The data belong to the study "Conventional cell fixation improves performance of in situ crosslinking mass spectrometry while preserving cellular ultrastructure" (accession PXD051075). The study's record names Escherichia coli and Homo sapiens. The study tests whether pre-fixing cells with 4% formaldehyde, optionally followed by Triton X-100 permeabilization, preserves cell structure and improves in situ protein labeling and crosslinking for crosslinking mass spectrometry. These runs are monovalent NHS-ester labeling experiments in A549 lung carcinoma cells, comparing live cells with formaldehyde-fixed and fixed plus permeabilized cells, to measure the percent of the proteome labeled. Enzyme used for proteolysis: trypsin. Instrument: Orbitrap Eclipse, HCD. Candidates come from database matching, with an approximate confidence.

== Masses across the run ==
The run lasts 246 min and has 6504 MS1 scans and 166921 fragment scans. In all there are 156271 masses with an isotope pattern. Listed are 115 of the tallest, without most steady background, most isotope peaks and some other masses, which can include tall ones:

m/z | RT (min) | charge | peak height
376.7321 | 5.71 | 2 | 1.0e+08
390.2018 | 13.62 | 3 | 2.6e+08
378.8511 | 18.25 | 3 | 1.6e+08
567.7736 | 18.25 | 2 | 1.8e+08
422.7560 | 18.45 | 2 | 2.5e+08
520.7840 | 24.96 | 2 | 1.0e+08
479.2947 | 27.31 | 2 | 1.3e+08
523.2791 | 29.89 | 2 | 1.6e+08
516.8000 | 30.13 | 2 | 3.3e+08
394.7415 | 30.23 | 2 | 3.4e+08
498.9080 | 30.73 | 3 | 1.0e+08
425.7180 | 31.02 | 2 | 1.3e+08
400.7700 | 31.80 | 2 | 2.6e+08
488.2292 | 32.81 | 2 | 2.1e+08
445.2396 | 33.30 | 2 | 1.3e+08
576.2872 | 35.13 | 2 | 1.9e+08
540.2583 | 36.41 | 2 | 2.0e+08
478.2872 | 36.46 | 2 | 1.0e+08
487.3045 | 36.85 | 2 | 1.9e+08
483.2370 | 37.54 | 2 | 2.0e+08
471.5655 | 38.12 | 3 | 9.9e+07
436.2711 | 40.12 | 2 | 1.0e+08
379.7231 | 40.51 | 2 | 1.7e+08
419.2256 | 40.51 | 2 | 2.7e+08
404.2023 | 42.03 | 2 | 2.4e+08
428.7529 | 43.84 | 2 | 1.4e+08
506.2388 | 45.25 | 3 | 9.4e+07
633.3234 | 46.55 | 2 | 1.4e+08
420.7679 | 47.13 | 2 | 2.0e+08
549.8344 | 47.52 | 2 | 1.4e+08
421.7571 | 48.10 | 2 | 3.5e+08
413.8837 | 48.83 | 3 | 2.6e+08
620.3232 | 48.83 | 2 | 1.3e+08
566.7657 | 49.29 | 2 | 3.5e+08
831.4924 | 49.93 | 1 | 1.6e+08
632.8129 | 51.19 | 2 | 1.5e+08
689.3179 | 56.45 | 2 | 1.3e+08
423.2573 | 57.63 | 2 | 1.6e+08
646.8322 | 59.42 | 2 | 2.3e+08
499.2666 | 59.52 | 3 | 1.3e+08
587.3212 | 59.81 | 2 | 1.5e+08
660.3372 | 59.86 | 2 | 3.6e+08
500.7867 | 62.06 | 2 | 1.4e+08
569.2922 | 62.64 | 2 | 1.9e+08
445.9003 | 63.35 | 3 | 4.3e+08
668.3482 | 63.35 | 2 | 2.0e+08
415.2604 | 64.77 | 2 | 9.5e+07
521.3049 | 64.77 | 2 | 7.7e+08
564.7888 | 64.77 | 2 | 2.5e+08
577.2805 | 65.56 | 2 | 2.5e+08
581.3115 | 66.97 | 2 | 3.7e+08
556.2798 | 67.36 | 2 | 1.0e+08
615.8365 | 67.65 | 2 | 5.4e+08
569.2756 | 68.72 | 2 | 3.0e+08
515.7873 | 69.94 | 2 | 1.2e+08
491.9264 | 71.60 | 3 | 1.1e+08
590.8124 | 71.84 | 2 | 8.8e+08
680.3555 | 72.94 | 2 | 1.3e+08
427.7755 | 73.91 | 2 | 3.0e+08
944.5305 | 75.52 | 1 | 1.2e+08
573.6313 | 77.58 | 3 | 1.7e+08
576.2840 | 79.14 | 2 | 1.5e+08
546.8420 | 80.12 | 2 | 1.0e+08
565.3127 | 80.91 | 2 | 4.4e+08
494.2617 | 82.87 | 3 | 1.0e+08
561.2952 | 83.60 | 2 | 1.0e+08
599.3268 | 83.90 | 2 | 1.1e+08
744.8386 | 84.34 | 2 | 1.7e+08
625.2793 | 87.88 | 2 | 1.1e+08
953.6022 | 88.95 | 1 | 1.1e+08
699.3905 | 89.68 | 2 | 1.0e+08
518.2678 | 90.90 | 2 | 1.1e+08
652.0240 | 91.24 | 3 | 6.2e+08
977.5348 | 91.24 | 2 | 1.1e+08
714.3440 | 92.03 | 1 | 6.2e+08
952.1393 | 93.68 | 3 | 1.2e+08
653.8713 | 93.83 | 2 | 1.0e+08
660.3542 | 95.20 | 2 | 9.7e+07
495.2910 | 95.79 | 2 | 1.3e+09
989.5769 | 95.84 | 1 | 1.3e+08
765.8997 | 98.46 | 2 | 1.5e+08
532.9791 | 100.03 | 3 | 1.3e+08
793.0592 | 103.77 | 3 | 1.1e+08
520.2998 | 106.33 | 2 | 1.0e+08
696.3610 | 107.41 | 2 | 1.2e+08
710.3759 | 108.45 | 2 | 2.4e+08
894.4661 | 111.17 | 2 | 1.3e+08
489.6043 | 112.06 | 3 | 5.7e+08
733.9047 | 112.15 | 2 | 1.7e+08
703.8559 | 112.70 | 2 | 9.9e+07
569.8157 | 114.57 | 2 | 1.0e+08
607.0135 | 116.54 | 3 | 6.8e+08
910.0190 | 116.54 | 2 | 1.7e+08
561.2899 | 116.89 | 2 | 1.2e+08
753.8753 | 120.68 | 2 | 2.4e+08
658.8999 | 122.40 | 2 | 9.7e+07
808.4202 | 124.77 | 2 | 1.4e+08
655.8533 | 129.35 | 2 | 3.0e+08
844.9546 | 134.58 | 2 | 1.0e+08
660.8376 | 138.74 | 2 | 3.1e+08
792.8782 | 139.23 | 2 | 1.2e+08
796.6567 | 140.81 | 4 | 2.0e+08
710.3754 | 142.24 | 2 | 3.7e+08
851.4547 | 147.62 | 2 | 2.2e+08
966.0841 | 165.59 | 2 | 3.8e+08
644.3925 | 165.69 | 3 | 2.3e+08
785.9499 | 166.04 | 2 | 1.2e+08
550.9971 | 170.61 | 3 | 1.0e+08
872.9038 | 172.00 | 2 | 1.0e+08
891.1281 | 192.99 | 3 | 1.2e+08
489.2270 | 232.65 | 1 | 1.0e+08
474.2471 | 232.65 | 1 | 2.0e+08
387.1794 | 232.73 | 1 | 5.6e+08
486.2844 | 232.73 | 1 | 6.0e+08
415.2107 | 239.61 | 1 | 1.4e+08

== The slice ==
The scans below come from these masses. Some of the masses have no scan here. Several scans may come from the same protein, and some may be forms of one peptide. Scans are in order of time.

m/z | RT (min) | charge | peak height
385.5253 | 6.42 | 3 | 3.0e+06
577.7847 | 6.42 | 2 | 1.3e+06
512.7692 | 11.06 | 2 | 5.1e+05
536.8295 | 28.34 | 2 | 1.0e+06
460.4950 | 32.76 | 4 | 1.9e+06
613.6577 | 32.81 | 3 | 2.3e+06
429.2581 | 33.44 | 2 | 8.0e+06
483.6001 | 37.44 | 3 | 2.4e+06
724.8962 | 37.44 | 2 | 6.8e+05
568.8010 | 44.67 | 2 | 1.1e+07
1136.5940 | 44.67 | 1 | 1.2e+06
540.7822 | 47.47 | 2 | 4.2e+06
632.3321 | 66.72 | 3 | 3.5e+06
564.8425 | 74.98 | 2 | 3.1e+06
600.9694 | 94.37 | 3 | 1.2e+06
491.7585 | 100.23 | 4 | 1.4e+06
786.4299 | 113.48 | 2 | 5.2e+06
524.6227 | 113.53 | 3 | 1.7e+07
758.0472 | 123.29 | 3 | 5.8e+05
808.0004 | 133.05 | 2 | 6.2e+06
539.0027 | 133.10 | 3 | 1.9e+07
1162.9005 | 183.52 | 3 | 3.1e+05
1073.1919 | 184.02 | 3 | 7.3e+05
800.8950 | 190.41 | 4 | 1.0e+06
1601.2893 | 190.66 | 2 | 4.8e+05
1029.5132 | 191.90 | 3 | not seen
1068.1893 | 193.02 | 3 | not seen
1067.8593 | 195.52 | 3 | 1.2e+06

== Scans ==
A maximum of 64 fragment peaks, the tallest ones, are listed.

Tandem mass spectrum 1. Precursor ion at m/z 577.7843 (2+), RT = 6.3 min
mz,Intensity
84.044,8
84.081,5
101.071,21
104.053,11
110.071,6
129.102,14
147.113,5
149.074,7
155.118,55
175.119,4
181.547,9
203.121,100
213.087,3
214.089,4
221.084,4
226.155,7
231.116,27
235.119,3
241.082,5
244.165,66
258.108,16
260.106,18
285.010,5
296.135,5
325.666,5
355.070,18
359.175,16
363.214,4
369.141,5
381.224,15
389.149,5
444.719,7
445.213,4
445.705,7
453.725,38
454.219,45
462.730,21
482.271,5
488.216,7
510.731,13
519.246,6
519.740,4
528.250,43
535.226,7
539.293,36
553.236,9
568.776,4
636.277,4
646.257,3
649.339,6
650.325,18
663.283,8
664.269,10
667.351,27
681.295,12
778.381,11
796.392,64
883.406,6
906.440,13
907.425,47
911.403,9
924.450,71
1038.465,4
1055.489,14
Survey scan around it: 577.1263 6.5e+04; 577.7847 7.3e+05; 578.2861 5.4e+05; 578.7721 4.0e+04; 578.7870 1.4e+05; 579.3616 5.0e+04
Interpreted peaks: y1 147.113 | y2 244.165 | y3 381.224 | y4 482.271 | y5 539.293 | y6 667.351 | y7 796.392 | y8 924.450 | y8++ 462.730 | y9 1055.489 | y9++ 528.250 | b2 231.116 | b3 359.175 | b4 488.216 | b8 911.403 | y1-H2O 129.102 | y2-H2O 226.155 | y3-H2O 363.214 | y6-H2O 649.339 | y6-NH3 650.325 | y6-NH3++ 325.666 | y7-H2O 778.381 | y8-H2O 906.440 | y8-NH3 907.425 | y8-H2O++ 453.725 | y8-NH3++ 454.219 | y9-NH3 1038.465 | y9-H2O++ 519.246 | y9-NH3++ 519.740 | a2 203.121 | a8 883.406 | precursor-H2O++ 568.776 | int(HP) 235.119 | int(QE) 258.108 | int(MQ) 260.106 | int(GTH) 296.135 | int(MQE) 389.149 | Imm-E-H2O 84.044 | Imm-K-NH3 84.081 | Imm-Q 101.071 | Imm-M 104.053 | Imm-H 110.071
Sequences that fit: {"VMQEQGTHPK": "99%"}
From: Myosin-9 (MYH9, P35579)

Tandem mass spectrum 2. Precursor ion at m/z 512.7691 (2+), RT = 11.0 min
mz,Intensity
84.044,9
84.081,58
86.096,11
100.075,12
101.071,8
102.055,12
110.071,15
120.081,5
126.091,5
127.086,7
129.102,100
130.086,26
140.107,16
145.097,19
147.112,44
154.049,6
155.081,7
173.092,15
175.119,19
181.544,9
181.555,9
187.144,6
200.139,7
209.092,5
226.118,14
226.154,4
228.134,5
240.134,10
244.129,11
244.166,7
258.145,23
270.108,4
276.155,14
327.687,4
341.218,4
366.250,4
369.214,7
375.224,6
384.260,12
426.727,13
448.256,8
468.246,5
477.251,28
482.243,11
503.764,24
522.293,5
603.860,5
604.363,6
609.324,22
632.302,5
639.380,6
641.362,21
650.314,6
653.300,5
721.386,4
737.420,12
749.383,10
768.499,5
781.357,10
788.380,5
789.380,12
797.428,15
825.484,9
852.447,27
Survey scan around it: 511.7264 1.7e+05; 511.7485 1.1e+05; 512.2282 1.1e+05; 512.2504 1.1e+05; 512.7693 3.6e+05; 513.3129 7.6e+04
Interpreted peaks: y1 147.112 | y2 276.155 | y3 375.224 | y4 522.293 | y5 609.324 | y6 737.420 | y6++ 369.214 | y7 852.447 | y7++ 426.727 | y8++ 477.251 | b2 173.092 | b6 650.314 | b7 749.383 | y1-H2O 129.102 | y1-NH3 130.086 | y2-H2O 258.145 | y8-H2O++ 468.246 | b2-H2O 155.081 | b3-H2O 270.108 | b6-H2O 632.302 | a2 145.097 | a7 721.386 | precursor-H2O++ 503.764 | Imm-E-H2O 84.044 | Imm-K-NH3 84.081 | Imm-E 102.055 | Imm-F 120.081
Sequences that fit: {"ATDKSFVEK": "99%"}
From: Myosin-9 (MYH9, P35579) (or a close relative)

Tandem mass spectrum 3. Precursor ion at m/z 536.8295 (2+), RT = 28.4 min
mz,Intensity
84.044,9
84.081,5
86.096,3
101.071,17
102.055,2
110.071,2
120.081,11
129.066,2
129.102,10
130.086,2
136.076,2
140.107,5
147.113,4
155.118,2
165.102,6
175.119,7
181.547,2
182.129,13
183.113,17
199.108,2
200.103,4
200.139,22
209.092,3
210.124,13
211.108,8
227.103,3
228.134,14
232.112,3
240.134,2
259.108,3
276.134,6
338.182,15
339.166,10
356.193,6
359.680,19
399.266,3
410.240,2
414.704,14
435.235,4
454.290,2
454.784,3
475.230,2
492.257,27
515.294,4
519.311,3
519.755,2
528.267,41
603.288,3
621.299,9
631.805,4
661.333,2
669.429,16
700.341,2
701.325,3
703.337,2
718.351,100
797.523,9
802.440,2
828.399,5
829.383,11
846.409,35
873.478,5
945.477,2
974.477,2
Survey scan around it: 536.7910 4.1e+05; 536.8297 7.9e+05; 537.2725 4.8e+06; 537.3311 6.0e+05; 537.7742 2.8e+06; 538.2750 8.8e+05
Interpreted peaks: y1 147.113 | y5 669.429 | y6 797.523 | y6++ 399.266 | b2 276.134 | y1-H2O 129.102 | y1-NH3 130.086 | y7-NH3++ 454.784 | b2-NH3 259.108 | Imm-Q-NH3 84.044 | Imm-K-NH3 84.081 | Imm-L/I 86.096 | Imm-Q 101.071 | Imm-F 120.081
Sequences that fit: {"FQKPK(+56.03)QLK": "35%"}
From: Myosin-9 (MYH9, P35579) (or a close relative), if the peptide is right

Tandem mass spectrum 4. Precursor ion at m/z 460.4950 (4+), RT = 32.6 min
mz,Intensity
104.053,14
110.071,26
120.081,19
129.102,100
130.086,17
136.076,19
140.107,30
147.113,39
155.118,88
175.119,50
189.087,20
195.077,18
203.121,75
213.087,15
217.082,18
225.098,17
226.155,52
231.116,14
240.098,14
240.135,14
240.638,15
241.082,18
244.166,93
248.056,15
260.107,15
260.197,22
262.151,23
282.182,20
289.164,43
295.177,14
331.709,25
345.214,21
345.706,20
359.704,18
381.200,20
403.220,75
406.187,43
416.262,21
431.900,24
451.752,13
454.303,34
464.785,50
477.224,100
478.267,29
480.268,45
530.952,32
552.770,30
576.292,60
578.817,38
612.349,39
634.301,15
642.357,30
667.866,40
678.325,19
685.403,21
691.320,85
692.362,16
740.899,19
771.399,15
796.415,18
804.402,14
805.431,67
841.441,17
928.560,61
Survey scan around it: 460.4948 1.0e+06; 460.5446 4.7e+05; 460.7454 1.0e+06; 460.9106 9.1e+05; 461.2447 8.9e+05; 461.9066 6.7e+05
Interpreted peaks: y1 147.113 | y2 244.166 | y6++ 416.262 | y7 928.560 | y7++ 464.785 | y10++ 612.349 | y12++ 740.899 | b2 231.116 | y1-H2O 129.102 | y1-NH3 130.086 | y2-H2O 226.155 | y11-NH3++ 667.866 | y13-NH3++ 796.415 | a2 203.121 | int(PKFQK(+56.03)) 685.403 | Imm-M 104.053 | Imm-H 110.071 | Imm-F 120.081
Sequences that fit: {"VMQEQGTHPKFQK(+56.03)PK": "45%", "VMQEQGTHPK(+56.03)FQKPK": "45%"}
From: Myosin-9 (MYH9, P35579)

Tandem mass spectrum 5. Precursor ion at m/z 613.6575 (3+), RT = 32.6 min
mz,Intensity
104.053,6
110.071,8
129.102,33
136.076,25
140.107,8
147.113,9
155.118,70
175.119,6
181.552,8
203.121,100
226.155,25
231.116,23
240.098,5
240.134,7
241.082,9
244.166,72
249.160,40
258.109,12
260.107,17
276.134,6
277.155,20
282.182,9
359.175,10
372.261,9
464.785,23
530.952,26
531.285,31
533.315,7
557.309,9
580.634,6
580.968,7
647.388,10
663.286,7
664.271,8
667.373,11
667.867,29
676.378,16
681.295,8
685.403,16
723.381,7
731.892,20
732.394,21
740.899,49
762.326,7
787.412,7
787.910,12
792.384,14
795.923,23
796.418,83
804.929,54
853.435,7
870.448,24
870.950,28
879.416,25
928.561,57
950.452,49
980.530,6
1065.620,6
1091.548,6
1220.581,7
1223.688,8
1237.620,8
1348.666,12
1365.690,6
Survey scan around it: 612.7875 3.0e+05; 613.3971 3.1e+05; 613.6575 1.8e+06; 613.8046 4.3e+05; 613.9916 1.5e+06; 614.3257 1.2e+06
Compared with scan 1, this peptide measures about 684.40 Da heavier. The peaks in common include that scan's b2, b3, y1 and y2. Moved by the same mass, divided by the ion's charge: scan 1's y3 to 1065.620 (y8 here), y5 to 1223.688 (y10 here), y8++ to 804.929 (y13++ here), y9++ to 870.448 (y14++ here).
Interpreted peaks: y1 147.113 | y2 244.166 | y3 372.261 | y5 647.388 | y7 928.561 | y7++ 464.785 | y8 1065.620 | y8++ 533.315 | y10 1223.688 | y11++ 676.378 | y12++ 740.899 | y13++ 804.929 | y14++ 870.448 | y14+++ 580.634 | b2 231.116 | b3 359.175 | y1-H2O 129.102 | y2-H2O 226.155 | y11-H2O++ 667.373 | y11-NH3++ 667.867 | y12-H2O++ 731.892 | y13-H2O++ 795.923 | y13-NH3++ 796.418 | a2 203.121 | int(QE-H2O) 240.098 | int(QE) 258.109 | int(MQ) 260.107 | int(FQ) 276.134 | int(PK(+56.03)) 282.182 | int(PK(+56.03)FQ) 557.309 | int(PK(+56.03)FQK) 685.403 | Imm-M 104.053 | Imm-H 110.071 | y14+++ 13C 580.968 | y12-H2O++ 13C 732.394 | y14++ 13C 870.950
Sequences that fit: {"VMQEQGTHPK(+56.03)FQKPK": "85%"}
From: Myosin-9 (MYH9, P35579)

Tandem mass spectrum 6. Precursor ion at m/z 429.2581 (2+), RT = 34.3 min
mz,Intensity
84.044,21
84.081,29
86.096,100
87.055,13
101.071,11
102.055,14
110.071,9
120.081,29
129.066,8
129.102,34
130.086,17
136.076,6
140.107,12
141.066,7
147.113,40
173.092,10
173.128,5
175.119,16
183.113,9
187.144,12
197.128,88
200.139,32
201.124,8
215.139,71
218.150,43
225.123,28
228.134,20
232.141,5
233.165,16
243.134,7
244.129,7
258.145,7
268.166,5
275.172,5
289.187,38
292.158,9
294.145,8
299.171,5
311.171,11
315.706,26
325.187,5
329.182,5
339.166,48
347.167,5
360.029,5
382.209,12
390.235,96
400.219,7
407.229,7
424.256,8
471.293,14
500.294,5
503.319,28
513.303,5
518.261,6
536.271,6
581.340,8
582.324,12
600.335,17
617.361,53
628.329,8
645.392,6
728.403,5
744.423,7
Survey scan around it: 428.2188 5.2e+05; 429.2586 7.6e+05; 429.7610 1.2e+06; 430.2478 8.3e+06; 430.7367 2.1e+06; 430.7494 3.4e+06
Interpreted peaks: y1 147.113 | y6 744.423 | b2 228.134 | y1-H2O 129.102 | y1-NH3 130.086 | y2-H2O 244.129 | a2 200.139 | Imm-K-NH3 84.081 | Imm-L/I 86.096 | Imm-N 87.055
Sequences that fit: {"INK(+56.03)ALDK": "35%"}
From: Myosin-9 (MYH9, P35579), if the peptide is right

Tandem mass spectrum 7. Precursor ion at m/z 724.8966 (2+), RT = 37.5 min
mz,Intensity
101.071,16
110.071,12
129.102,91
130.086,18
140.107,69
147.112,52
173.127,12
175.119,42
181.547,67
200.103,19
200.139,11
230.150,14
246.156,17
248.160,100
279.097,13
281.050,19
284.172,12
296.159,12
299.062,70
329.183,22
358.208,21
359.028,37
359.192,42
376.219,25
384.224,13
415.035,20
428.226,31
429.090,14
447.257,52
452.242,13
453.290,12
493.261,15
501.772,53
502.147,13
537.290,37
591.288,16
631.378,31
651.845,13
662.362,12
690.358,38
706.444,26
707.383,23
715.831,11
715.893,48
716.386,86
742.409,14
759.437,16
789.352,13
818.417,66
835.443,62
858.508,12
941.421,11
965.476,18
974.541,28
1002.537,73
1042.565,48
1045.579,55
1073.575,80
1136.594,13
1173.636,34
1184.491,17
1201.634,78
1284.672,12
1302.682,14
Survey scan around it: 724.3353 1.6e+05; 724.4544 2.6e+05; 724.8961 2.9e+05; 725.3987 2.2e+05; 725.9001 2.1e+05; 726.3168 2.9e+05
Interpreted peaks: y1 147.112 | y2 248.160 | y3 376.219 | y4 447.257 | y5 631.378 | y6 759.437 | y7 858.508 | y9 1136.594 | b4 428.226 | b5 591.288 | b6 690.358 | b7 818.417 | b8 1002.537 | b8++ 501.772 | b9 1073.575 | b9++ 537.290 | b10 1201.634 | b11 1302.682 | b11++ 651.845 | y1-NH3 130.086 | y2-H2O 230.150 | y3-H2O 358.208 | y3-NH3 359.192 | y6-NH3 742.409 | b8-NH3++ 493.261 | b11-H2O 1284.672 | a2 129.102 | a6 662.362 | a8 974.541 | a9 1045.579 | a10 1173.636 | precursor-H2O++ 715.893 | precursor-NH3++ 716.386 | int(AQ) 200.103 | int(DY) 279.097 | int(QK(+56.03)A) 384.224 | Imm-Q 101.071
Sequences that fit: {"VGRDYVQK(+56.03)AQTK": "90%"}
From: Myosin-9 (MYH9, P35579) (or a close relative)

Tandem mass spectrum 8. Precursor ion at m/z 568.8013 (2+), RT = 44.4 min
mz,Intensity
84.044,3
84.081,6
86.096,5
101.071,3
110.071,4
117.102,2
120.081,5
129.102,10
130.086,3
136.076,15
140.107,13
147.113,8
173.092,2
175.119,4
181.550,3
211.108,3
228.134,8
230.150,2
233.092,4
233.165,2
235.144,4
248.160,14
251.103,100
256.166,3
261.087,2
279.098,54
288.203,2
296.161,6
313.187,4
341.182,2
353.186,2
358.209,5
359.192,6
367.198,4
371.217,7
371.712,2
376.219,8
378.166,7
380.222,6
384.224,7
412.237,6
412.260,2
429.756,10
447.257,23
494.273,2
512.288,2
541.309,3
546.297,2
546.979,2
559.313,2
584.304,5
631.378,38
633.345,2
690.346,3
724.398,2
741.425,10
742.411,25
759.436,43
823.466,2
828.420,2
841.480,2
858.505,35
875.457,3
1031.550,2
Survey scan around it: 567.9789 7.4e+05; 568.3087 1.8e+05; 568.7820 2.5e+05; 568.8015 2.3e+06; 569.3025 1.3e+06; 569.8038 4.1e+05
Compared with scan 7, the neutral mass is about 312.19 Da lighter. Recurring here: scan 7's y1, y2, y3, y4, y5, y6 and y7. Moved by the same mass: that scan's b5 to 279.098 (b2 here), b6 to 378.166 (b3 here), b8 to 690.346 (b5 here).
Interpreted peaks: y1 147.113 | y2 248.160 | y3 376.219 | y4 447.257 | y5 631.378 | y6 759.436 | y6++ 380.222 | y7 858.505 | y7++ 429.756 | b2 279.098 | b3 378.166 | b5 690.346 | y1-H2O 129.102 | y1-NH3 130.086 | y2-H2O 230.150 | y3-H2O 358.209 | y3-NH3 359.192 | y6-H2O 741.425 | y6-NH3 742.411 | y6-H2O++ 371.217 | y6-NH3++ 371.712 | y7-NH3 841.480 | b2-H2O 261.087 | a2 251.103 | int(VQ) 228.134 | int(K(+56.03)A) 256.166 | int(QK(+56.03)) 313.187 | int(QK(+56.03)A) 384.224 | Imm-Q-NH3 84.044 | Imm-K-NH3 84.081 | Imm-Q 101.071 | Imm-Y 136.076
Sequences that fit: {"DYVQK(+56.03)AQTK": "90%"}
From: Myosin-9 (MYH9, P35579) (or a close relative)

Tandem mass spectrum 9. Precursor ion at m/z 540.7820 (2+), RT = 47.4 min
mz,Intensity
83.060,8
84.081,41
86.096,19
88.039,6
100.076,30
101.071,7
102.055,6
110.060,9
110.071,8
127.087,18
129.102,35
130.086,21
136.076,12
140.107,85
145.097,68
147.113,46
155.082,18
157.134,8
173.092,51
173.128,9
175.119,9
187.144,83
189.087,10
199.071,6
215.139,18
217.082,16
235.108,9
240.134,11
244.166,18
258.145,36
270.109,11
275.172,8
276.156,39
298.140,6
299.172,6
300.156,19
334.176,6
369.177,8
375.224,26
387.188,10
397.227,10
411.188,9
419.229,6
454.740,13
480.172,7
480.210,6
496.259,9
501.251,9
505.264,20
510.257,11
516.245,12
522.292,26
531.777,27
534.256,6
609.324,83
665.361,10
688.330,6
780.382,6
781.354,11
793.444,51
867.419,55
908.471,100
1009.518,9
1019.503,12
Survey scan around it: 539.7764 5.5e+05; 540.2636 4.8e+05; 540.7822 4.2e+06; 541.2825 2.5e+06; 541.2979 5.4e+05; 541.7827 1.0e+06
Against scan 2, the neutral mass is about 56.03 Da heavier. The peaks in common include scan 2's b2, y1, y2, y3, y4 and y5. Moved by the same mass, divided by the ion's charge: scan 2's y6 to 793.444, y6++ to 397.227, y7 to 908.471, y7++ to 454.740, y8++ to 505.264.
Interpreted peaks: y1 147.113 | y2 276.156 | y3 375.224 | y4 522.292 | y5 609.324 | y6 793.444 | y6++ 397.227 | y7 908.471 | y7++ 454.740 | y8 1009.518 | y8++ 505.264 | b2 173.092 | y1-H2O 129.102 | y1-NH3 130.086 | y2-H2O 258.145 | y8-H2O++ 496.259 | b2-H2O 155.082 | b3-H2O 270.109 | b6-H2O 688.330 | a2 145.097 | precursor-H2O++ 531.777 | int(TD-CO) 189.087 | int(TD-H2O) 199.071 | int(TD) 217.082 | int(SF) 235.108 | int(DK(+56.03)) 300.156 | int(SFV) 334.176 | int(DK(+56.03)S-H2O) 369.177 | int(DK(+56.03)S) 387.188 | int(K(+56.03)SF) 419.229 | int(DK(+56.03)SF) 534.256 | Imm-K-NH3 84.081 | Imm-D 88.039 | Imm-E 102.055
Sequences that fit: {"ATDK(+56.03)SFVEK": "90%"}
From: Myosin-9 (MYH9, P35579) (or a close relative)

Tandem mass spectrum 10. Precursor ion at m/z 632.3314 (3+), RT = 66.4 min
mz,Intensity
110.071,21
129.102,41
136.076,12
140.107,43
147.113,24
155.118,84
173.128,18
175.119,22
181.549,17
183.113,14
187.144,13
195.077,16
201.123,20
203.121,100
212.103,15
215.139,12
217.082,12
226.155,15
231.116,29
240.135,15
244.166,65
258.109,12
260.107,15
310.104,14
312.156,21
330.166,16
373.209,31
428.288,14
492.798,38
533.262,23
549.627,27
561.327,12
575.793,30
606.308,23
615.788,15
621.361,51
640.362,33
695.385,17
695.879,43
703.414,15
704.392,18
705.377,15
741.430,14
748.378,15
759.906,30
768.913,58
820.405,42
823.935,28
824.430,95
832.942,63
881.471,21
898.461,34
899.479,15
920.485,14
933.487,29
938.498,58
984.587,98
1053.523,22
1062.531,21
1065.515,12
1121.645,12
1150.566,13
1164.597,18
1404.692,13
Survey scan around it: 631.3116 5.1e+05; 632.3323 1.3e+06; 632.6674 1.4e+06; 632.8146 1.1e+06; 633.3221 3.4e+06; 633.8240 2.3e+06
Compared with scan 5, the neutral mass is about 56.02 Da heavier. Recurring here: scan 5's b2, y1 and y2. Shifted by that mass, divided by the ion's charge: scan 5's y3 to 428.288, y5 to 703.414, y7 to 984.587, y7++ to 492.798, y8 to 1121.645.
Interpreted peaks: y1 147.113 | y2 244.166 | y3 428.288 | y5 703.414 | y7 984.587 | y7++ 492.798 | y8 1121.645 | y8++ 561.327 | y10++ 640.362 | y11++ 704.392 | y12++ 768.913 | y13++ 832.942 | y14++ 898.461 | b2 231.116 | y1-H2O 129.102 | y2-H2O 226.155 | y11-H2O++ 695.385 | y11-NH3++ 695.879 | y12-H2O++ 759.906 | y13-H2O++ 823.935 | y13-NH3++ 824.430 | a2 203.121 | int(QE) 258.109 | int(MQ) 260.107 | int(PK(+56.03)FQK(+56.03)) 741.430 | Imm-H 110.071
Sequences that fit: {"VMQEQGTHPK(+56.03)FQK(+56.03)PK": "85%"}
From: Myosin-9 (MYH9, P35579)

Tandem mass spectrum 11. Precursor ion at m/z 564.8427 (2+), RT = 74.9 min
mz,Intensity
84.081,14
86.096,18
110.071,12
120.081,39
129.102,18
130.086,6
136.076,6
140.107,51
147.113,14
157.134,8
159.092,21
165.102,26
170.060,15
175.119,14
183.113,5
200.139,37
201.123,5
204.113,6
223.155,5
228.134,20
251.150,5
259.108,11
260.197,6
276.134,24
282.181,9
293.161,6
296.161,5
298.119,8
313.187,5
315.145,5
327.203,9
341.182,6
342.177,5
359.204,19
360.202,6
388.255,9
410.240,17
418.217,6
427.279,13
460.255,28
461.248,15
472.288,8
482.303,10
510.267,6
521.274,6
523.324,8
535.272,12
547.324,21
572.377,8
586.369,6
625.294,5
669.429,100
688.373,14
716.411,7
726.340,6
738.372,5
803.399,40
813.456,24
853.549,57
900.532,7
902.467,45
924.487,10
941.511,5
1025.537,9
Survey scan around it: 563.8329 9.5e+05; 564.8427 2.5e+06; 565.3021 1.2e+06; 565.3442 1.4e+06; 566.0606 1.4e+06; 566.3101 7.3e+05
Interpreted peaks: y1 147.113 | y2 260.197 | y3 388.255 | y4 572.377 | y5 669.429 | y6 853.549 | y6++ 427.279 | b2 276.134 | b3 460.255 | y1-H2O 129.102 | y1-NH3 130.086 | b2-NH3 259.108 | int(QK(+56.03)P) 410.240 | int(PK(+56.03)QL) 523.324 | Imm-K-NH3 84.081 | Imm-L/I 86.096 | Imm-F 120.081
Sequences that fit: {"FQK(+56.03)PK(+56.03)QLK": "90%"}
From: Myosin-9 (MYH9, P35579) (or a close relative)

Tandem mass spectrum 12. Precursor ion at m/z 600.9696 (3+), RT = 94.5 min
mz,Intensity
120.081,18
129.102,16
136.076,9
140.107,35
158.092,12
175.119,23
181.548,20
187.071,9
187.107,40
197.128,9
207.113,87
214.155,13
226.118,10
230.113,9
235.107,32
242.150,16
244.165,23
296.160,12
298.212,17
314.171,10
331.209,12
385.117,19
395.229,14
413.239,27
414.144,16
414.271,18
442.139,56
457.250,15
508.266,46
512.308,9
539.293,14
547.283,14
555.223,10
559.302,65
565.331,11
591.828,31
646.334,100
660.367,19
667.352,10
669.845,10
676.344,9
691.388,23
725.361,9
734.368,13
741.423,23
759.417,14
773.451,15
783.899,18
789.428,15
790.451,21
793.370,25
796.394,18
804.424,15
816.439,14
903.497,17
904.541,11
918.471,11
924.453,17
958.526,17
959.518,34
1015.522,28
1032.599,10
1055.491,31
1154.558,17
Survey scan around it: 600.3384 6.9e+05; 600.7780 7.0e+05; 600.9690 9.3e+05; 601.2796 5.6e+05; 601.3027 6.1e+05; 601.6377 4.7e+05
Compared with scan 1, this peptide measures about 646.33 Da heavier. The peaks in common include scan 1's y2, y5, y6, y7, y8 and y9.
Interpreted peaks: y2 244.165 | y5 539.293 | y6 667.352 | y7 796.394 | y8 924.453 | y9 1055.491 | y10 1154.558 | y11++ 669.845 | y12++ 734.368 | y13++ 783.899 | b2 235.107 | y1-H2O 129.102 | y12-H2O++ 725.361 | a2 207.113 | int(VEK(+56.03)-H2O) 395.229 | int(VEK(+56.03)) 413.239 | int(VEK(+56.03)V) 512.308 | Imm-F 120.081
Sequences that fit: {"SFVEK(+56.03)VMQEQGTHPK": "90%"}
From: Myosin-9 (MYH9, P35579)

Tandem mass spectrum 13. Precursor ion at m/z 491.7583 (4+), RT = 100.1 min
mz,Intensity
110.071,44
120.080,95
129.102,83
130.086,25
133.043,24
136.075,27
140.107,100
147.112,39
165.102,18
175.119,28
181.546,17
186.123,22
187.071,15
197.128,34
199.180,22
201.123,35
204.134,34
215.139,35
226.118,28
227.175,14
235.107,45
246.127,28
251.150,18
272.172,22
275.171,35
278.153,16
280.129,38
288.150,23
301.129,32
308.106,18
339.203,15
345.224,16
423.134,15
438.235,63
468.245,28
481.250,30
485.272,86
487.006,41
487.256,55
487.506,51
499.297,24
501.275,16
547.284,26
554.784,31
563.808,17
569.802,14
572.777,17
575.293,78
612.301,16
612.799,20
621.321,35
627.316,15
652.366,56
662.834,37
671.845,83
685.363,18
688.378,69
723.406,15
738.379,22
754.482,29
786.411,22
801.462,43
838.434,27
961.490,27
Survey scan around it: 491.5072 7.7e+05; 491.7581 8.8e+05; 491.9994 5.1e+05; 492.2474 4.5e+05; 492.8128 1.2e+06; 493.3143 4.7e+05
Interpreted peaks: y1 147.112 | y2 204.134 | y3 275.171 | y4 438.235 | y5 575.293 | y5++ 288.150 | y6 688.378 | y7 801.462 | y8 961.490 | y8++ 481.250 | y9++ 554.784 | y10++ 612.301 | b4 485.272 | y1-H2O 129.102 | y1-NH3 130.086 | y2-H2O 186.123 | b4-NH3 468.245 | b5-NH3 652.366 | b6-NH3 723.406 | b7-NH3 838.434 | b9-H2O++ 572.777 | precursor-H2O++++ 487.006 | precursor-NH3++++ 487.256 | int(AD) 187.071 | int(II-CO) 199.180 | int(II) 227.175 | int(YA) 235.107 | int(IH) 251.150 | int(HY) 301.129 | int(FC(+57.02)) 308.106 | int(DFC(+57.02)) 423.134 | Imm-H 110.071 | Imm-F 120.080 | Imm-C(cam) 133.043 | Imm-Y 136.075 | precursor-NH3++++ 13C 487.506 | y10++ 13C 612.799
Sequences that fit: {"QLKDK(+56.03)ADFC(+57.02)IIHYAGK isolated at M+1": "85%"}
From: Myosin-9 (MYH9, P35579) (or a close relative)

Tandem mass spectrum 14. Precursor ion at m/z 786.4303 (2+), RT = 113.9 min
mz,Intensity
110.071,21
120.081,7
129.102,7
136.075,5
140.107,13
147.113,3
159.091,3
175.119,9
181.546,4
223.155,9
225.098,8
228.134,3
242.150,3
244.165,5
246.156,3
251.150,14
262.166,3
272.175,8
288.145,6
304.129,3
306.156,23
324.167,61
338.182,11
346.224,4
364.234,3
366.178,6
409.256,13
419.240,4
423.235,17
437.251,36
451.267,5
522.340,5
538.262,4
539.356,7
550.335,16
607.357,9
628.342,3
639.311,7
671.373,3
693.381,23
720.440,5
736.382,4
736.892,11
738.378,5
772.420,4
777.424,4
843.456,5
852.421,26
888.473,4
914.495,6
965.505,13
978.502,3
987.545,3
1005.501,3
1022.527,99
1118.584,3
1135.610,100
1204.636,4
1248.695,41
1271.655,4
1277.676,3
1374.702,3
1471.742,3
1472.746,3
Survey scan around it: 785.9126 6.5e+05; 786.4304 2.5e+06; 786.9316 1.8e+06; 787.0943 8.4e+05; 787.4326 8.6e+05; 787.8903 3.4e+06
Interpreted peaks: y1 175.119 | y3 423.235 | y4 538.262 | y5 639.311 | y6 738.378 | y7 852.421 | y8 965.505 | y9 1022.527 | y10 1135.610 | y11 1248.695 | y12++ 693.381 | y13++ 736.892 | b3 324.167 | b4 437.251 | b5 550.335 | b6 607.357 | b7 720.440 | y9-NH3 1005.501 | y10-NH3 1118.584 | b3-H2O 306.156 | b4-H2O 419.240 | a4 409.256 | a5 522.340 | precursor-H2O++ 777.424 | int(HL-CO) 223.155 | int(SH) 225.098 | int(IN) 228.134 | int(HL) 251.150 | int(SHL) 338.182 | int(HLL) 364.234 | int(SHLL) 451.267 | Imm-H 110.071 | Imm-F 120.081
Sequences that fit: {"VSHLLGINVTDFTR": "99%"}
From: Myosin-9 (MYH9, P35579)

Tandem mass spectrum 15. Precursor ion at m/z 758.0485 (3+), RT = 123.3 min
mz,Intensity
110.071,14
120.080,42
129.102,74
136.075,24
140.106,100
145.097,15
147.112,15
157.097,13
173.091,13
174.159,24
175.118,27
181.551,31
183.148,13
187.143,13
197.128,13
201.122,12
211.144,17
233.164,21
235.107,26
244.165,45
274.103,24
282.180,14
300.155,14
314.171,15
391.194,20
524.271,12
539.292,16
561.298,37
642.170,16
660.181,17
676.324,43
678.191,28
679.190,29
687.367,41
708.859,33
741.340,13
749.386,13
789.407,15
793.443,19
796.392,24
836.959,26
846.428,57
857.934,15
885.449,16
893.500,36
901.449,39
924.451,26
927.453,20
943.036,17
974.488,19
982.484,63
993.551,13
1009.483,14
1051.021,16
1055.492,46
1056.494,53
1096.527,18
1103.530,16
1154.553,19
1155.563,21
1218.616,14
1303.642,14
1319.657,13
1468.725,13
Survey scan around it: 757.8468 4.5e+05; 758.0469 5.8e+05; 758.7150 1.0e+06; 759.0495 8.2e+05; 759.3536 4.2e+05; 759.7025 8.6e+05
Interpreted peaks: y1 147.112 | y2 244.165 | y5 539.292 | y7 796.392 | y8 924.451 | y9 1055.492 | y10 1154.553 | b2 173.091 | y1-H2O 129.102 | a2 145.097 | Imm-H 110.071 | Imm-F 120.080 | y9 13C 1056.494 | y10 13C 1155.563
Sequences that fit: {"ATDK(+56.03)SFVEK(+56.03)VMQEQGTHPK": "30%"}
From: Myosin-9 (MYH9, P35579), if the peptide is right

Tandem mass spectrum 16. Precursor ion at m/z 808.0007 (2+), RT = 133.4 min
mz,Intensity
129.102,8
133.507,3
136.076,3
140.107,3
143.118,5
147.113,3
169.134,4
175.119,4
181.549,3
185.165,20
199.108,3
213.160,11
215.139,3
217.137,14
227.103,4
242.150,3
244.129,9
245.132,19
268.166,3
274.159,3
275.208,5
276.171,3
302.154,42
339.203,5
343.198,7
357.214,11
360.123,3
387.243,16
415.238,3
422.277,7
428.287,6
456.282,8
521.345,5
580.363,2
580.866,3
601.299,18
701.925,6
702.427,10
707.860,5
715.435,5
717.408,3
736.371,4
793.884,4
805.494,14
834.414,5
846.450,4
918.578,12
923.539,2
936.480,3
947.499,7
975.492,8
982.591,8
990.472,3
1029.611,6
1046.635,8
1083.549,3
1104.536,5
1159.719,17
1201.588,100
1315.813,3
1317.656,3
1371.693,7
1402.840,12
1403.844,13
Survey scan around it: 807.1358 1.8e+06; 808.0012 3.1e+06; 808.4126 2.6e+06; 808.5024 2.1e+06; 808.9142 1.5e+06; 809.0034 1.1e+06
Interpreted peaks: y1 147.113 | y2 275.208 | y3 422.277 | y4 521.345 | y7 805.494 | y8 918.578 | y9 1046.635 | y10 1159.719 | y10++ 580.363 | y12 1315.813 | y13 1402.840 | y13++ 701.925 | b2 213.160 | b4 357.214 | b5 456.282 | y1-H2O 129.102 | y9-NH3 1029.611 | b4-H2O 339.203 | a2 185.165 | a5 428.287 | int(SGV) 244.129 | y10++ 13C 580.866 | y13++ 13C 702.427 | y13 13C 1403.844
Sequences that fit: {"VISGVLQLGNIVFKK": "99%"}
From: Myosin-9 (MYH9, P35579)
Another precursor seems to contribute: IMGIPEEEQMGLLR (2+, m/z 808.41): y1 175.119 | b2 245.132 | b3 302.154 | b4 415.238 | y6 717.408 | y7 846.450 | y8 975.492 | y9 1104.536 | y10 1201.588 | y12 1371.693

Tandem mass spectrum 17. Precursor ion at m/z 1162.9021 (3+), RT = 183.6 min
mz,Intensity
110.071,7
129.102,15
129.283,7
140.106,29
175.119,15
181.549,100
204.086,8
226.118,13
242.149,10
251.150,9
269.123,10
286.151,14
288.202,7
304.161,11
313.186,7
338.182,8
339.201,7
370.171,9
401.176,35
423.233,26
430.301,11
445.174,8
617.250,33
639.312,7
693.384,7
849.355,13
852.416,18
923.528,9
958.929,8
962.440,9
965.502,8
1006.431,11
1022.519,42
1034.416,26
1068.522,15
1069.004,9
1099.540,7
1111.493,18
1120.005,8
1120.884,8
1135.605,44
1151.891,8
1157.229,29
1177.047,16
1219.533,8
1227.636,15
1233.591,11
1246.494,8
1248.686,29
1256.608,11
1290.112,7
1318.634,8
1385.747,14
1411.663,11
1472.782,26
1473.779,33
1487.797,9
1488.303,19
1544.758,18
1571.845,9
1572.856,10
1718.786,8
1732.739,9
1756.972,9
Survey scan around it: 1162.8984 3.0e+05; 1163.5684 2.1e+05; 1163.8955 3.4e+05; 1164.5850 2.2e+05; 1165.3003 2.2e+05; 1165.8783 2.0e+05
Interpreted peaks: y1 175.119 | y3 423.233 | y5 639.312 | y7 852.416 | y8 965.502 | y9 1022.519 | y10 1135.605 | y11 1248.686 | y12 1385.747 | y12++ 693.384 | y13 1472.782 | y14 1571.845 | y15 1756.972 | y22++ 1227.636 | b2 286.151 | b20++ 1120.005 | b2-NH3 269.123 | b20-NH3++ 1111.493 | precursor-NH3+++ 1157.229 | int(SHL) 338.182 | Imm-H 110.071 | y13 13C 1473.779 | y14 13C 1572.856
Sequences that fit: {"ERNTDQASMPDNTAAQK(+57.02)VSHLLGINVTDFTR": "35%"}
From: Myosin-9 (MYH9, P35579), if the peptide is right

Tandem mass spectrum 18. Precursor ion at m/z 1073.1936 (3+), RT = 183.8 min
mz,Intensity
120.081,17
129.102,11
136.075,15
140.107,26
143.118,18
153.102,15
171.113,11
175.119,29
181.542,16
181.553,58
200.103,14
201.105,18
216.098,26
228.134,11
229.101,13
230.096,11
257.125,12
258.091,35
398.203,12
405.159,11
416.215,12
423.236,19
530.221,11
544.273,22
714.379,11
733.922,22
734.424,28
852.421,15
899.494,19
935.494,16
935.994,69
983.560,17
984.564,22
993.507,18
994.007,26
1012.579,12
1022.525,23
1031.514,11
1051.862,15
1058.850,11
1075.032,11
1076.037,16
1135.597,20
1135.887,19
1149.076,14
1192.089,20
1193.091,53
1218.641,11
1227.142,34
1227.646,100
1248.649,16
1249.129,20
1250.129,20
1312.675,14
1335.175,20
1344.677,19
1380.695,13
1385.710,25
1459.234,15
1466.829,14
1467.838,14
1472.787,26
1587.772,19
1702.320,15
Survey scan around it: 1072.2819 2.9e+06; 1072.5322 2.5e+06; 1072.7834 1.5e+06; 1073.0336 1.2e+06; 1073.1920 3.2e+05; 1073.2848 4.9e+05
Interpreted peaks: y1 175.119 | y3 423.236 | y7 852.421 | y9 1022.525 | y13 1472.787 | y22++ 1227.142 | b2 216.098 | b5 530.221 | y24-H2O++ 1335.175 | Imm-F 120.081 | y22++ 13C 1227.646
Sequences that fit: {"NTDQASM(+15.99)PDNTAAQK(+56.03)VSHLLGINVTDFTR isolated at M+1": "40%"}
From: Myosin-9 (MYH9, P35579), if the peptide is right

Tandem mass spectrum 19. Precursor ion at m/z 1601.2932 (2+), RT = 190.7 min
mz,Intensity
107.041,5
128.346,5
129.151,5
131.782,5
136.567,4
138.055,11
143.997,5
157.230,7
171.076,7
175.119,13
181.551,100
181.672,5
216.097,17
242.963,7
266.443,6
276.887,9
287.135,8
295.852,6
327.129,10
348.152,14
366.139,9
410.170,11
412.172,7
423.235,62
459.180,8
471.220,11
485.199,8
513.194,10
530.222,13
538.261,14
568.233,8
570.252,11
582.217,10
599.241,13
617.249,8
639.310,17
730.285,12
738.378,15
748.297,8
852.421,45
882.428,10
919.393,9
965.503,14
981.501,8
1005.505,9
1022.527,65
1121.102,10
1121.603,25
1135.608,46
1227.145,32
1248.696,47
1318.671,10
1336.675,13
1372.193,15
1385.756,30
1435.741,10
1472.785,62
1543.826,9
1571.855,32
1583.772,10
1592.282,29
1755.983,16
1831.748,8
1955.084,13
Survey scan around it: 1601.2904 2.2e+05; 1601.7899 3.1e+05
Interpreted peaks: y1 175.119 | y3 423.235 | y4 538.261 | y5 639.310 | y6 738.378 | y7 852.421 | y8 965.503 | y9 1022.527 | y10 1135.608 | y11 1248.696 | y12 1385.756 | y13 1472.785 | y14 1571.855 | y15 1755.983 | y17 1955.084 | y20++ 1121.102 | y22++ 1227.145 | y26++ 1435.741 | b2 216.097 | b4 459.180 | b5 530.222 | b6 617.249 | b7 748.297 | y9-NH3 1005.505 | b5-NH3 513.194 | b6-H2O 599.241 | b7-H2O 730.285 | precursor-NH3++ 1592.282 | int(QAS) 287.135 | int(PDN) 327.129 | int(PDNTAA) 570.252 | y20++ 13C 1121.603
Sequences that fit: {"NTDQASMPDNTAAQK(+56.03)VSHLLGINVTDFTR isolated at M+1": "90%"}
From: Myosin-9 (MYH9, P35579)

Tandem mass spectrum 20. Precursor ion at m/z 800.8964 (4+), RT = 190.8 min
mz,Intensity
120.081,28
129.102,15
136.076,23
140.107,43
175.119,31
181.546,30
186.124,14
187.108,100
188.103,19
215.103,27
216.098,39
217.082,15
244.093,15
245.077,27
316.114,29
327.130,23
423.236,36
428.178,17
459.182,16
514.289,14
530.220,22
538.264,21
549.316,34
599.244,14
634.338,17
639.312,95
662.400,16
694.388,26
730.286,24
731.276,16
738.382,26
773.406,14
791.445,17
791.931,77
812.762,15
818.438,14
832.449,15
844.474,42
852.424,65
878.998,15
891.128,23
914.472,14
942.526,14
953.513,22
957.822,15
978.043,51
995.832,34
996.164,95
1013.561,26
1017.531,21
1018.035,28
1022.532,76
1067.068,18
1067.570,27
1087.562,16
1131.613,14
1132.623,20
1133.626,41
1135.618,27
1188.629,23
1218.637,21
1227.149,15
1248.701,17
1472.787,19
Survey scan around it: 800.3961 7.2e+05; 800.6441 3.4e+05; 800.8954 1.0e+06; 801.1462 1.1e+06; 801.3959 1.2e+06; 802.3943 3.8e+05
Relative to scan 14, this peptide measures about 1628.71 Da heavier. Shared peaks include that scan's y3, y4, y5, y6, y7, y9, y10 and y11.
Interpreted peaks: y1 175.119 | y3 423.236 | y4 538.264 | y5 639.312 | y6 738.382 | y7 852.424 | y9 1022.532 | y10 1135.618 | y11 1248.701 | y13 1472.787 | y16++ 942.526 | y17++ 978.043 | y18++ 1013.561 | y22++ 1227.149 | y22+++ 818.438 | y24+++ 891.128 | y27+++ 995.832 | b2 216.098 | b4 459.182 | b5 530.220 | y22-NH3++ 1218.637 | b6-H2O 599.244 | b7-H2O 730.286 | b7-NH3 731.276 | a2 188.103 | int(VS) 187.108 | int(TD) 217.082 | int(DQ) 244.093 | int(PDN) 327.130 | int(PDNT) 428.178 | Imm-F 120.081 | y27+++ 13C 996.164
Sequences that fit: {"NTDQASMPDNTAAQK(+56.03)VSHLLGINVTDFTR": "85%"}
From: Myosin-9 (MYH9, P35579)

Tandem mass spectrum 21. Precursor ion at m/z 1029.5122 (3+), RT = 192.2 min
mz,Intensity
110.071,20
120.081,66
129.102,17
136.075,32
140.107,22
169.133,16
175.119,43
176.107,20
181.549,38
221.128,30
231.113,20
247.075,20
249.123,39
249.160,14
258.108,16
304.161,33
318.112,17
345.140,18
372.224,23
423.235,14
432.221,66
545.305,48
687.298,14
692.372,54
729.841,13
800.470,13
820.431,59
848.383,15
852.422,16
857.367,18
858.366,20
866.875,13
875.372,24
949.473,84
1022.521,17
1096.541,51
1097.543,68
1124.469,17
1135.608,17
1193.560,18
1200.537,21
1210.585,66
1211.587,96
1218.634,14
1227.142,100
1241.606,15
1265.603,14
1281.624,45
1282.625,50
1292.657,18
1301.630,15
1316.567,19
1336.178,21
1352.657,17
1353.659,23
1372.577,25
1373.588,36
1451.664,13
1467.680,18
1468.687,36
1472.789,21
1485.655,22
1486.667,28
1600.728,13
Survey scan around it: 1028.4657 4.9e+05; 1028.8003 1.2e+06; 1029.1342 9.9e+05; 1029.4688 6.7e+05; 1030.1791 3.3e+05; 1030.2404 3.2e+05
Interpreted peaks: y1 175.119 | y3 423.235 | y7 852.422 | y9 1022.521 | y10 1135.608 | y13 1472.789 | y22++ 1227.142 | y23++ 1292.657 | y24++ 1336.178 | b3 345.140 | y22-NH3++ 1218.634 | Imm-H 110.071 | Imm-F 120.081
Sequences that fit: {"TDQASMPDNTAAQK(+56.03)VSHLLGINVTDFTR": "40%"}
From: Myosin-9 (MYH9, P35579), if the peptide is right

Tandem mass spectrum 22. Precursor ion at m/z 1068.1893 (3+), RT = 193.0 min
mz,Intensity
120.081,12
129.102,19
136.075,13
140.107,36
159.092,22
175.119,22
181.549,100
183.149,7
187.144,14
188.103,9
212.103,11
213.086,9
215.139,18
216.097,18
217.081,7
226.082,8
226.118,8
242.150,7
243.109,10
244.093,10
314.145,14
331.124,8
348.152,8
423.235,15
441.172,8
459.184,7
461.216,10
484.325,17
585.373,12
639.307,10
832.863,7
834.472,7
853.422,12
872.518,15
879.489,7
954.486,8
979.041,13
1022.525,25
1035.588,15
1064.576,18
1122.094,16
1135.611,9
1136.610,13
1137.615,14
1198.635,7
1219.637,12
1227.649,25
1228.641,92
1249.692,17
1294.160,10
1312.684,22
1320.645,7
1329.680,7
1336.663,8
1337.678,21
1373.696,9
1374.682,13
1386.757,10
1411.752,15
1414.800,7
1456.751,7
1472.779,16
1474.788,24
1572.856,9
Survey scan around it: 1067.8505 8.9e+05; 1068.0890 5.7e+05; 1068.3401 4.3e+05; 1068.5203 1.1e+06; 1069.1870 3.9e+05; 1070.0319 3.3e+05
Interpreted peaks: y1 175.119 | y3 423.235 | y5 639.307 | y9 1022.525 | y10 1135.611 | y13 1472.779 | y20++ 1122.094 | b2 216.097 | b3 331.124 | b4 459.184 | b4-H2O 441.172 | a2 188.103 | Imm-F 120.081
Sequences that fit: {"NTDQASMPDNTAAQK(+58.01)VSHLLGINVTDFTR": "40%"}
From: Myosin-9 (MYH9, P35579), if the peptide is right

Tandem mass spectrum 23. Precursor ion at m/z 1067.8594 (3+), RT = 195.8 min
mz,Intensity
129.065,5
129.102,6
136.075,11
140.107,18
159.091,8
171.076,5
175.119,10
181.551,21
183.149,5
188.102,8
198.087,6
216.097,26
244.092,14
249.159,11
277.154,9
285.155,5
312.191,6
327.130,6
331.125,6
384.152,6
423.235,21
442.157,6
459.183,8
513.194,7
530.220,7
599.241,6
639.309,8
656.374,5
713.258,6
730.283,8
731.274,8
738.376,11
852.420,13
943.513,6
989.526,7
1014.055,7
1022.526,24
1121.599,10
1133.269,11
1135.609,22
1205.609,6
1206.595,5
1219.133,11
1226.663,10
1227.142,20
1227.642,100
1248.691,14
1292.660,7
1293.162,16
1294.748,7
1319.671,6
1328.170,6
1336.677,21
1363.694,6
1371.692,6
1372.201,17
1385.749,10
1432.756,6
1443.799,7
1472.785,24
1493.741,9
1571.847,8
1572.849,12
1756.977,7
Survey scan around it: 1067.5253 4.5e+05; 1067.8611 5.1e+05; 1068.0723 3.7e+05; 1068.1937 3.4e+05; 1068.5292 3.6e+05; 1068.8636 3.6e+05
Relative to scan 20, this peptide measures about 1.00 Da heavier. Shared peaks include that scan's y3, y5, y6, y7, y9, y10, y11 and y13. Shifted by that mass, divided by the ion's charge: scan 20's y18++ to 1014.055, y22++ to 1227.642.
Interpreted peaks: y1 175.119 | y3 423.235 | y5 639.309 | y6 738.376 | y7 852.420 | y9 1022.526 | y10 1135.609 | y11 1248.691 | y12 1385.749 | y13 1472.785 | y14 1571.847 | y15 1756.977 | y18++ 1014.055 | y20++ 1121.599 | y22++ 1227.642 | y23++ 1293.162 | y24++ 1336.677 | y25++ 1372.201 | y27++ 1493.741 | b2 216.097 | b3 331.125 | b4 459.183 | b5 530.220 | y22-NH3++ 1219.133 | y24-NH3++ 1328.170 | b2-H2O 198.087 | b4-NH3 442.157 | b5-NH3 513.194 | b6-H2O 599.241 | b7-H2O 730.283 | a2 188.102 | int(DQ) 244.092 | int(GIN) 285.155 | int(PDN) 327.130 | y14 13C 1572.849
Sequences that fit: {"NTDQASMPDNTAAQK(+57.02)VSHLLGINVTDFTR": "90%"}
From: Myosin-9 (MYH9, P35579)

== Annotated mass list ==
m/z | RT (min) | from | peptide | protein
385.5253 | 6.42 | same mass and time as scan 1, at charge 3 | VMQEQGTHPK | MYH9
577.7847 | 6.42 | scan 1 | VMQEQGTHPK | MYH9
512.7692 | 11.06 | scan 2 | ATDKSFVEK | MYH9 (or a close relative)
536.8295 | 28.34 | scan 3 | FQKPK(+56.03)QLK (only a guess) | MYH9 (or a close relative), if the peptide is right
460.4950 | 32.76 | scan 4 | VMQEQGTHPKFQK(+56.03)PK (site uncertain) | MYH9
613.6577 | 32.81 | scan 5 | VMQEQGTHPK(+56.03)FQKPK | MYH9
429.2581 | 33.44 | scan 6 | INK(+56.03)ALDK (only a guess) | MYH9, if the peptide is right
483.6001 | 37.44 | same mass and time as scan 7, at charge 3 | VGRDYVQK(+56.03)AQTK | MYH9 (or a close relative)
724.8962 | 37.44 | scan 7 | VGRDYVQK(+56.03)AQTK | MYH9 (or a close relative)
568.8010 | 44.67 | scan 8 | DYVQK(+56.03)AQTK | MYH9 (or a close relative)
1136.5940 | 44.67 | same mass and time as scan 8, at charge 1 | DYVQK(+56.03)AQTK | MYH9 (or a close relative)
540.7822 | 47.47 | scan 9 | ATDK(+56.03)SFVEK | MYH9 (or a close relative)
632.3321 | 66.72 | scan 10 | VMQEQGTHPK(+56.03)FQK(+56.03)PK | MYH9
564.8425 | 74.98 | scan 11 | FQK(+56.03)PK(+56.03)QLK | MYH9 (or a close relative)
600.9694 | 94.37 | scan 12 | SFVEK(+56.03)VMQEQGTHPK | MYH9
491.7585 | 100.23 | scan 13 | QLKDK(+56.03)ADFC(+57.02)IIHYAGK isolated at M+1 | MYH9 (or a close relative)
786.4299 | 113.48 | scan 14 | VSHLLGINVTDFTR | MYH9
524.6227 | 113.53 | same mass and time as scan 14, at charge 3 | VSHLLGINVTDFTR | MYH9
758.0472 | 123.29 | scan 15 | ATDK(+56.03)SFVEK(+56.03)VMQEQGTHPK (only a guess) | MYH9, if the peptide is right
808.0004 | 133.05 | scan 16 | VISGVLQLGNIVFKK | MYH9
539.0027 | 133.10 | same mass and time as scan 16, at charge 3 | VISGVLQLGNIVFKK | MYH9
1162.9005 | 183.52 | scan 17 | ERNTDQASMPDNTAAQK(+57.02)VSHLLGINVTDFTR (only a guess) | MYH9, if the peptide is right
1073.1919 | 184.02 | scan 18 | NTDQASM(+15.99)PDNTAAQK(+56.03)VSHLLGINVTDFTR isolated at M+1 (only a guess) | MYH9, if the peptide is right
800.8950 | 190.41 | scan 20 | NTDQASMPDNTAAQK(+56.03)VSHLLGINVTDFTR | MYH9
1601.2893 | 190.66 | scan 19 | NTDQASMPDNTAAQK(+56.03)VSHLLGINVTDFTR isolated at M+1 | MYH9
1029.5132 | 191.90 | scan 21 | TDQASMPDNTAAQK(+56.03)VSHLLGINVTDFTR (only a guess) | MYH9, if the peptide is right
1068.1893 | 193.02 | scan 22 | NTDQASMPDNTAAQK(+58.01)VSHLLGINVTDFTR (only a guess) | MYH9, if the peptide is right
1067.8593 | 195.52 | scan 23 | NTDQASMPDNTAAQK(+57.02)VSHLLGINVTDFTR | MYH9

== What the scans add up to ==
- Scans 1, 2, 4, 5, 7, 8, 9, 10, 11, 12, 13, 14, 16, 19, 20 and 23: 11 peptides of Myosin-9 (MYH9, P35579). These scans cover residues 342-356, 359-387, 396-407 and 537-576 of its 1960 residues. 5 of the peptides could also come from a close relative. Scans 3, 6, 15, 17, 18, 21 and 22 may belong here too.